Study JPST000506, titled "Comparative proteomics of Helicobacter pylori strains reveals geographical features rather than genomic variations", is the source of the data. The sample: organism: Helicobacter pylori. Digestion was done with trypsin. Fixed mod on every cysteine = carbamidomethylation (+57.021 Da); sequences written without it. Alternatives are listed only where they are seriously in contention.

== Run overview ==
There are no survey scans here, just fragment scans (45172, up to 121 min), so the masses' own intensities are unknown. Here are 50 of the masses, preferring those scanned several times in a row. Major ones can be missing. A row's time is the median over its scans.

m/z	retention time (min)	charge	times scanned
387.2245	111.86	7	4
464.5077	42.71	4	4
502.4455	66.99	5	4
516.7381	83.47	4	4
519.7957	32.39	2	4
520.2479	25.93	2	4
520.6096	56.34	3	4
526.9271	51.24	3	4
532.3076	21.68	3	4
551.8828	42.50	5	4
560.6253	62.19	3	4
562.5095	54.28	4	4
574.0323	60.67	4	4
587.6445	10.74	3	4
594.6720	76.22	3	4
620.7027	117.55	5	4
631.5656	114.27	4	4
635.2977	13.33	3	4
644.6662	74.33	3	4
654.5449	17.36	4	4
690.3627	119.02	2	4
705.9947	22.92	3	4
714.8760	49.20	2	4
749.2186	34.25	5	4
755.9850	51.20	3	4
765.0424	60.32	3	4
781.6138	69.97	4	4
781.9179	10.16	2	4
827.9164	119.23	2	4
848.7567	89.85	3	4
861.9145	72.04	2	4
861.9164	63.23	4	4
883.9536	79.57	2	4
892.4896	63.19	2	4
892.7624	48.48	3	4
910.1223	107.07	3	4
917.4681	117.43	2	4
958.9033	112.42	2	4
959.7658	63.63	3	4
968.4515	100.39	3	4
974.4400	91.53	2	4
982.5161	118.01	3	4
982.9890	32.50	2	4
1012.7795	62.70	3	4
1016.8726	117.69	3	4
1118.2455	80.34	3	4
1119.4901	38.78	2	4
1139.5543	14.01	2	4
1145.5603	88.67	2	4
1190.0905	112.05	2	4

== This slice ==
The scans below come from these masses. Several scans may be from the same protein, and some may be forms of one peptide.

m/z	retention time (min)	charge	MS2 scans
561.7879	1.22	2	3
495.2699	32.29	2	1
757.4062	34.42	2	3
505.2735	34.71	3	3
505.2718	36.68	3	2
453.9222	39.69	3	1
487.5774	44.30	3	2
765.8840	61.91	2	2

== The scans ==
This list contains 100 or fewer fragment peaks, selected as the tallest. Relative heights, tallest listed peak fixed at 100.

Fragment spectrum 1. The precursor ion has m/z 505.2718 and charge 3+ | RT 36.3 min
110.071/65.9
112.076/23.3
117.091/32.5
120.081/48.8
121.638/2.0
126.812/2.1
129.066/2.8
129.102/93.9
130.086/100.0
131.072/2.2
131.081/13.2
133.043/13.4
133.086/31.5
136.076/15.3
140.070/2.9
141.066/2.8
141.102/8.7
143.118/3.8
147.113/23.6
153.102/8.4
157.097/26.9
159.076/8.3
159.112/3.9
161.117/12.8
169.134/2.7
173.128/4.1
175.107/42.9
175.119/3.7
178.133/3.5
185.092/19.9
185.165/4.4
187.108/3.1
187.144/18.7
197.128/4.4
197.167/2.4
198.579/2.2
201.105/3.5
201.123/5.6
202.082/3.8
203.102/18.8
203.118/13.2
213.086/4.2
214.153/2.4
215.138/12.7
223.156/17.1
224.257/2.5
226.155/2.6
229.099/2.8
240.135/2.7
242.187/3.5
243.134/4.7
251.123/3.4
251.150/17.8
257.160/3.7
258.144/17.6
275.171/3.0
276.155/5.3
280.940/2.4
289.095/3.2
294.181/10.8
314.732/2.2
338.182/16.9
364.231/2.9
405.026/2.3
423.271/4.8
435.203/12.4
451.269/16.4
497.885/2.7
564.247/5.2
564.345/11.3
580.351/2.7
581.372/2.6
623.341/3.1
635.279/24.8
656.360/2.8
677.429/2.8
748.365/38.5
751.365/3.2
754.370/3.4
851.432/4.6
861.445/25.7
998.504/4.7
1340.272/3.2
Fragment matches: 110.071 is imm(H), 129.102 is y1-H2O, 130.086 is y1-NH3, 133.043 is imm(C(cam)), 147.113 is y1, 175.107 is a2, 185.092 is b2-H2O, 203.102 is b2, 257.160 is y2-H2O, 258.144 is y2-NH3, 275.171 is y2, 338.182 is int SLH, 364.231 is int LHI, 435.203 is y3, 451.269 is int LSLH, 564.247 is y4, 635.279 is y5, 656.360 is y11^2+, 748.365 is y6, 861.445 is y7, 998.504 is y8
Putative peptide: TTLSLHIIAECQK, secure, 99%
From: Protein RecA (recA, P42445)

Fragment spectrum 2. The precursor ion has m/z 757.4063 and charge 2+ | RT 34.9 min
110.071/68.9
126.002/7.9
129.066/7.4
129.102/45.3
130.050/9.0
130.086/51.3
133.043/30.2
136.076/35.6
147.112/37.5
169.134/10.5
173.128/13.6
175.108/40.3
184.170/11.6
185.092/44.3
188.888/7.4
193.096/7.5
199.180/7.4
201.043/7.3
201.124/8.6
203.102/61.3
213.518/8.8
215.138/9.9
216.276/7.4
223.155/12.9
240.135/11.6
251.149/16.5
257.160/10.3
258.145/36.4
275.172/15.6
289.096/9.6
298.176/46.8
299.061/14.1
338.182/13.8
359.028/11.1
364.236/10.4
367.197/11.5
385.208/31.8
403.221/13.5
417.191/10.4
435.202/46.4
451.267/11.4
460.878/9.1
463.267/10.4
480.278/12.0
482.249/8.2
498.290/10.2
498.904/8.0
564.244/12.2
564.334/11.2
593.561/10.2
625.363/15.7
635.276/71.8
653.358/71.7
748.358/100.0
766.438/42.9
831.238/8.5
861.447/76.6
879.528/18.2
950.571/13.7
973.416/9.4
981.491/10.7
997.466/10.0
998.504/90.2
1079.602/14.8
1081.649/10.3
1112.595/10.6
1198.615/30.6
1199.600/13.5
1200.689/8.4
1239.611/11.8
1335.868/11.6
The same neutral mass as scan 1, at another charge. The peaks in common include that scan's y1, y2, y3, y4, y5, y6, y7 and y8.
Fragment matches: 110.071 is imm(H), 129.102 is y1-H2O, 130.086 is y1-NH3, 133.043 is imm(C(cam)), 147.112 is y1, 173.128 is int LS-CO, 175.108 is a2, 185.092 is b2-H2O, 201.124 is int LS, 203.102 is b2, 215.138 is int TL, 223.155 is int LH-CO, 251.149 is int LH, 257.160 is y2-H2O, 258.145 is y2-NH3, 275.172 is y2, 289.096 is int CQ, 298.176 is b3-H2O, 338.182 is int SLH, 364.236 is int LHI, 385.208 is b4-H2O, 403.221 is b4, 417.191 is y3-H2O, 435.202 is y3, 451.267 is int LSLH, 498.290 is b5-H2O, 564.244 is y4, 625.363 is a6, 635.276 is y5, 653.358 is b6, 748.358 is y6, 766.438 is b7, 861.447 is y7, 879.528 is b8, 950.571 is b9, 981.491 is y8-NH3, 998.504 is y8, 1079.602 is b10, 1198.615 is y10
Putative peptide: TTLSLHIIAECQK, secure, 99%
From: Protein RecA (recA, P42445)

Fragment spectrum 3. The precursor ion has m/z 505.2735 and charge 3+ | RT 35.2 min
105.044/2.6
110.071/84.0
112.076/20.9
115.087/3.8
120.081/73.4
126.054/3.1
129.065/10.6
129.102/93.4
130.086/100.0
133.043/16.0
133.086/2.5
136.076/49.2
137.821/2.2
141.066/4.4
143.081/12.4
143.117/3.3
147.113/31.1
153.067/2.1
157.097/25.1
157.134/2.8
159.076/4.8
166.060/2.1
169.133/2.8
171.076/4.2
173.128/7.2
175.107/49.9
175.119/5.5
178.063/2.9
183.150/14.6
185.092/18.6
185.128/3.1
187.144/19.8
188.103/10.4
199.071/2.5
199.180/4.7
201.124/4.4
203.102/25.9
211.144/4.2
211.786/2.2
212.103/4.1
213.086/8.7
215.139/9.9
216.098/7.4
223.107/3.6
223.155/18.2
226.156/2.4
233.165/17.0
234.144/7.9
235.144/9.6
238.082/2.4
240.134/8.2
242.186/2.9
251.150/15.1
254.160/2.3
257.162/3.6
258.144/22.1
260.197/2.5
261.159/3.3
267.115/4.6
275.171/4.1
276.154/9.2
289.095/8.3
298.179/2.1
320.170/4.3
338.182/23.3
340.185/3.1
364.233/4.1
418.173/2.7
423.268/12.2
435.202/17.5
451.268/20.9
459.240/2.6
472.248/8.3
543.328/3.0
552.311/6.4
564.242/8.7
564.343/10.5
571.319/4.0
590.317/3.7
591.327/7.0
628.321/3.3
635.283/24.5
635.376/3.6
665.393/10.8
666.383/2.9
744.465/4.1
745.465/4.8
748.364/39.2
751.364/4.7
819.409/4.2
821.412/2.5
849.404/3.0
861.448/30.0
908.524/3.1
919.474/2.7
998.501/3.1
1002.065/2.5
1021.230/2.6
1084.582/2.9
Same neutral mass as scan 2, in a different charge state and at about the same time. Shared peaks include that scan's y1, y2, y3, y4, y5, y6, y7 and y8.
Fragment matches: 110.071 is imm(H), 129.102 is y1-H2O, 130.086 is y1-NH3, 133.043 is imm(C(cam)), 147.113 is y1, 175.107 is a2, 185.092 is b2-H2O, 203.102 is b2, 257.162 is y2-H2O, 258.144 is y2-NH3, 275.171 is y2, 298.179 is b3-H2O, 320.170 is int SLH-H2O, 338.182 is int SLH, 364.233 is int LHI, 418.173 is y3-NH3, 435.202 is y3, 451.268 is int LSLH, 564.242 is y4, 635.283 is y5, 748.364 is y6, 861.448 is y7, 998.501 is y8
Putative peptide: TTLSLHIIAECQK, secure, 99%
From: Protein RecA (recA, P42445)

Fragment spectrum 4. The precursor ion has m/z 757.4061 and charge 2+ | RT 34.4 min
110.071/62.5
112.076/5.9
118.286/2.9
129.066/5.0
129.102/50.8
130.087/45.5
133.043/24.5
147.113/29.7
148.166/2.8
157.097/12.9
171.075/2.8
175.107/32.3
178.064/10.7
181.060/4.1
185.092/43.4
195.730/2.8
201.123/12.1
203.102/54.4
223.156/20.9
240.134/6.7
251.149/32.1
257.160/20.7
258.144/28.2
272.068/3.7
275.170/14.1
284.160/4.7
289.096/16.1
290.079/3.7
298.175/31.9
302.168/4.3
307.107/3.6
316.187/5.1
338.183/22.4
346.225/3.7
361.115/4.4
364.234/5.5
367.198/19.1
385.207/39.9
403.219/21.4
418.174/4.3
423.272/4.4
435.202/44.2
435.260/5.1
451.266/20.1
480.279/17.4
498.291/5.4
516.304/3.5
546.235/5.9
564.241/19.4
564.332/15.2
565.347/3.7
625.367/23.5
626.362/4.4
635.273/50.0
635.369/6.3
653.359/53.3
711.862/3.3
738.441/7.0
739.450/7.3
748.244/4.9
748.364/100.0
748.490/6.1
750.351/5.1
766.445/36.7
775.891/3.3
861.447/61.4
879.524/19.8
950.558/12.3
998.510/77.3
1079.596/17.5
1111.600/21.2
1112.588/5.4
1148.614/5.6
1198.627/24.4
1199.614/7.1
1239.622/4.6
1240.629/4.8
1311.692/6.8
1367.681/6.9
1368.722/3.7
The same precursor as scan 2. Shared peaks include scan 2's y2, y3, y4, y5, y6, y7, y8 and y10.
Fragment matches: 110.071 is imm(H), 129.102 is y1-H2O, 130.087 is y1-NH3, 133.043 is imm(C(cam)), 147.113 is y1, 175.107 is a2, 185.092 is b2-H2O, 201.123 is int LS, 203.102 is b2, 223.156 is int LH-CO, 251.149 is int LH, 257.160 is y2-H2O, 258.144 is y2-NH3, 272.068 is int EC-H2O, 275.170 is y2, 284.160 is int TLS-H2O, 289.096 is int CQ, 290.079 is int EC, 298.175 is b3-H2O, 302.168 is int TLS, 316.187 is b3, 338.183 is int SLH, 361.115 is int AEC, 364.234 is int LHI, 385.207 is b4-H2O, 403.219 is b4, 418.174 is y3-NH3, 435.202 is y3, 451.266 is int LSLH, 498.291 is b5-H2O, 516.304 is b5, 546.235 is y4-H2O, 564.241 is y4, 625.367 is a6, 635.273 is y5, 653.359 is b6, 748.364 is y6, 766.445 is b7, 861.447 is y7, 879.524 is b8, 950.558 is b9, 998.510 is y8, 1079.596 is b10, 1111.600 is y9, 1198.627 is y10, 1239.622 is b11, 1240.629 is b11 13C, 1311.692 is y11, 1367.681 is b12
Putative peptide: TTLSLHIIAECQK, secure, 99%
From: Protein RecA (recA, P42445)

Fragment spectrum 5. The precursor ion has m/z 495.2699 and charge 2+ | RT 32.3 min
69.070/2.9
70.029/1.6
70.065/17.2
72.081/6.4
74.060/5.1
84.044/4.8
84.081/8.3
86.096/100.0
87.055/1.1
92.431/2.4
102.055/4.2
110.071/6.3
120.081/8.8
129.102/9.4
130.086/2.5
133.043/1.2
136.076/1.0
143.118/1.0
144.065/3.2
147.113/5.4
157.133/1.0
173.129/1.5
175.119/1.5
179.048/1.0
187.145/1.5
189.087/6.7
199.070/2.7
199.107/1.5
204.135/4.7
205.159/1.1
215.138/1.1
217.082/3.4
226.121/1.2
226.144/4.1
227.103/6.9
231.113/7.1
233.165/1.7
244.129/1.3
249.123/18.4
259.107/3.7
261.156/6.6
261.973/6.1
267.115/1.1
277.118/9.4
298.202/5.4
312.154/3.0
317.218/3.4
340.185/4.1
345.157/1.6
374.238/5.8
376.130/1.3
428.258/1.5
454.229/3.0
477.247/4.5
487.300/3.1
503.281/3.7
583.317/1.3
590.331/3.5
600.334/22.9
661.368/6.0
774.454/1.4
Fragment matches: 70.065 is imm(P), 84.044 is imm(E-H2O), 84.081 is imm(K-NH3), 86.096 is imm(L/I), 87.055 is imm(N), 102.055 is a1, 120.081 is imm(F), 129.102 is y1-H2O, 130.086 is y1-NH3, 147.113 is y1, 199.107 is int PE-CO, 227.103 is int PE, 244.129 is y2-NH3, 249.123 is a2, 259.107 is b2-H2O, 261.156 is y2, 277.118 is b2, 340.185 is int IPE, 374.238 is y3, 454.229 is int PELN, 503.281 is y4, 600.334 is y5
Putative peptide: EFIPELNK, secure, 99%
From: Flagellar L-ring protein (flgH, A0A0L6D7T0)
Further peaks fit a co-eluting peptide: DTLAICLGK, 2+, precursor 495.77. Ions: 204.135 is y2, 217.082 is b2, 317.218 is y3, 477.247 is y4, 590.331 is y5, 661.368 is y6, 774.454 is y7

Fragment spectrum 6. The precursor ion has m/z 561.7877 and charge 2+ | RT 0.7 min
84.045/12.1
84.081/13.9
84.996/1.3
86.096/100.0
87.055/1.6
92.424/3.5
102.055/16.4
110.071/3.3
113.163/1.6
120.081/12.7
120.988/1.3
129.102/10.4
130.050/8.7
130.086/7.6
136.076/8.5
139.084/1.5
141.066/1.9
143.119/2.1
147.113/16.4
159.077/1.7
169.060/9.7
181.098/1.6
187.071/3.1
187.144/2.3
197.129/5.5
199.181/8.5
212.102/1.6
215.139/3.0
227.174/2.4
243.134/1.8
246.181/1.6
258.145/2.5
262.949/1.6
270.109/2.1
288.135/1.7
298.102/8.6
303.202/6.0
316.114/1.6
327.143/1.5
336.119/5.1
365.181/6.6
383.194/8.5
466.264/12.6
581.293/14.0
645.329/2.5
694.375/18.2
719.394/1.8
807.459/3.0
Fragment matches: 84.045 is imm(E-H2O), 84.081 is imm(K-NH3), 86.096 is imm(L/I), 102.055 is a1, 129.102 is y1-H2O, 130.086 is y1-NH3, 136.076 is imm(Y), 147.113 is y1, 159.077 is a2, 169.060 is b2-H2O, 187.071 is b2, 199.181 is int II-CO, 215.139 is int EI-CO, 227.174 is int II, 243.134 is int EI, 246.181 is y2, 298.102 is b3-H2O, 303.202 is y3, 316.114 is b3, 336.119 is int DYG, 466.264 is y4, 581.293 is y5, 694.375 is y6, 807.459 is y7
Putative peptide: EGEIIDYGVK, secure, 99%
From: Protein RecA (recA, P42445)

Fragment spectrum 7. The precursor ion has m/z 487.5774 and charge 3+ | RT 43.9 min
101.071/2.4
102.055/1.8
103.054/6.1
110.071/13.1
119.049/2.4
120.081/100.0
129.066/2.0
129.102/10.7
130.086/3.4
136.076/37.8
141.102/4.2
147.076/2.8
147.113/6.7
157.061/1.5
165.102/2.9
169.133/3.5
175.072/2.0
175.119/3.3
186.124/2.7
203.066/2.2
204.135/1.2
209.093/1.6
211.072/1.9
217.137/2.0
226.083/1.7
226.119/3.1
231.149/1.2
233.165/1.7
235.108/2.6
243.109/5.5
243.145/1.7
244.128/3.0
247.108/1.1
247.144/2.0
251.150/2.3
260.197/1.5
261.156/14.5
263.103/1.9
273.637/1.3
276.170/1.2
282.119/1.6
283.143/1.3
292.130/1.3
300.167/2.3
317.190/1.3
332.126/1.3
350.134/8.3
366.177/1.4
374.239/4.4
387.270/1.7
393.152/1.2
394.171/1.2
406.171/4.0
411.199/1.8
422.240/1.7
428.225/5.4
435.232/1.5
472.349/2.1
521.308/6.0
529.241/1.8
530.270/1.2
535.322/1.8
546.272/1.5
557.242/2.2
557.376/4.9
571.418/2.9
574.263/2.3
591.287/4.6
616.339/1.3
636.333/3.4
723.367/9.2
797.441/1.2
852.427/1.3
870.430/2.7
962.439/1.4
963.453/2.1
Fragment matches: none
Putative peptide: no confident match

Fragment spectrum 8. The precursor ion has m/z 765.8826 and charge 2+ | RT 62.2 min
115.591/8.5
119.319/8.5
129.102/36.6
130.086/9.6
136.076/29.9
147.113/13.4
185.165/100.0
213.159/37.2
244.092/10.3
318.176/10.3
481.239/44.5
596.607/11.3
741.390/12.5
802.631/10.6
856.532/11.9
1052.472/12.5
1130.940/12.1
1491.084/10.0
Fragment matches: 129.102 is y1-H2O, 130.086 is y1-NH3, 136.076 is imm(Y), 147.113 is y1, 185.165 is a2, 213.159 is b2, 244.092 is int EN, 318.176 is y3, 481.239 is y4, 741.390 is y6
Putative peptide: VLENGNYFIYGNK, probable, 90%
From: Flagellar L-ring protein (flgH, A0A0L6D7T0)

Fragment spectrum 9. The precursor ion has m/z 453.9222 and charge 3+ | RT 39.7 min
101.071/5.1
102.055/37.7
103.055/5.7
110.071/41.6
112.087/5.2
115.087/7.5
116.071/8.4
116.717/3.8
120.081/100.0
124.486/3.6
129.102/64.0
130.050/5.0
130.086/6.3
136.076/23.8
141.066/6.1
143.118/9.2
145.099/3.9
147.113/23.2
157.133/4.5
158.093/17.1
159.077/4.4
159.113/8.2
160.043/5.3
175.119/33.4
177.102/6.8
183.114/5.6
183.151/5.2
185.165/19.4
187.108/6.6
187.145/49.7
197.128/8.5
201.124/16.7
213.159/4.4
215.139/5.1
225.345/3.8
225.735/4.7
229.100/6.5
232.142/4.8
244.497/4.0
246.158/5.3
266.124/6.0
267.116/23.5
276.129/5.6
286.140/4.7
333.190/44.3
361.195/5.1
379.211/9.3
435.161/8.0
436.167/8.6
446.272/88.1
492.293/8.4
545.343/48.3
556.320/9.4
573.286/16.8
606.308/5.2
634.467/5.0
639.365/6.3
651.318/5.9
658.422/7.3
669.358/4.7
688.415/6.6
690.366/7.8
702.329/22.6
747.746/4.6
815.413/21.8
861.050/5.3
Fragment matches: 102.055 is imm(E), 112.087 is imm(R-NH3), 158.093 is y1-NH3, 175.119 is y1, 246.158 is y2, 333.190 is y3, 446.272 is y4, 545.343 is y5, 573.286 is b5, 658.422 is y6, 702.329 is b6, 815.413 is b7
Putative peptide: KSEDLEIVLSAR, secure, 99%
From: Flagellar L-ring protein (flgH, A0A0L6D7T0)

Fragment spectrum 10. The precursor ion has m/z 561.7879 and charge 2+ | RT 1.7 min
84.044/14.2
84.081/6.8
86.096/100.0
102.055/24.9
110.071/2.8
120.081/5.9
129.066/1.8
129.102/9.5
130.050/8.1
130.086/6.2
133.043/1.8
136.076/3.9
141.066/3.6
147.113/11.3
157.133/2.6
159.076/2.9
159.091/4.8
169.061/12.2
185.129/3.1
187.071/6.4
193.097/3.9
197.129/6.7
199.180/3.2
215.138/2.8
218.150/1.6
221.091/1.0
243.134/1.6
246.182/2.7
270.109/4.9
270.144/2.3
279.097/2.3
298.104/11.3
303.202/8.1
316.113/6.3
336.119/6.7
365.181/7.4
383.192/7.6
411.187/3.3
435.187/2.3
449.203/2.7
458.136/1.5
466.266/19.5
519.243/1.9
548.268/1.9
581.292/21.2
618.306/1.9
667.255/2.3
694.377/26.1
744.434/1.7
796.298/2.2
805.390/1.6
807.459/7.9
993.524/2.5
The same precursor as scan 6. Recurring here: that scan's b3, y1, y2, y3, y4, y5, y6 and y7.
Fragment matches: 84.044 is imm(E-H2O), 84.081 is imm(K-NH3), 86.096 is imm(L/I), 102.055 is a1, 129.102 is y1-H2O, 130.086 is y1-NH3, 136.076 is imm(Y), 147.113 is y1, 159.076 is a2, 169.061 is b2-H2O, 187.071 is b2, 193.097 is int YG-CO, 215.138 is int EI-CO, 221.091 is int YG, 243.134 is int EI, 246.182 is y2, 279.097 is int DY, 298.104 is b3-H2O, 303.202 is y3, 316.113 is b3, 336.119 is int DYG, 411.187 is b4-H2O, 435.187 is int DYGV, 449.203 is int IDYG, 466.266 is y4, 581.292 is y5, 694.377 is y6, 807.459 is y7, 993.524 is y9
Putative peptide: EGEIIDYGVK, secure, 99%
From: Protein RecA (recA, P42445)

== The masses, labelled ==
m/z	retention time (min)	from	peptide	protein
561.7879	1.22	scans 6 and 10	EGEIIDYGVK	recA
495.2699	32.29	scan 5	EFIPELNK	flgH
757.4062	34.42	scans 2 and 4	TTLSLHIIAECQK	recA
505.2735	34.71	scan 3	TTLSLHIIAECQK	recA
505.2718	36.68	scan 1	TTLSLHIIAECQK	recA
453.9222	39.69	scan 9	KSEDLEIVLSAR	flgH
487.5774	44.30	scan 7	no label	-
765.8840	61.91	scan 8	VLENGNYFIYGNK	flgH

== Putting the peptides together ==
- Scans 1, 2, 3, 4, 6 and 10: 2 peptides of Protein RecA (recA, P42445). These scans cover residues 74-86 and 273-282 of its 347 residues.
- Scans 5, 8 and 9: 3 peptides of Flagellar L-ring protein (flgH, A0A0L6D7T0). These scans cover residues 41-48, 145-156 and 160-172 of its 237 residues.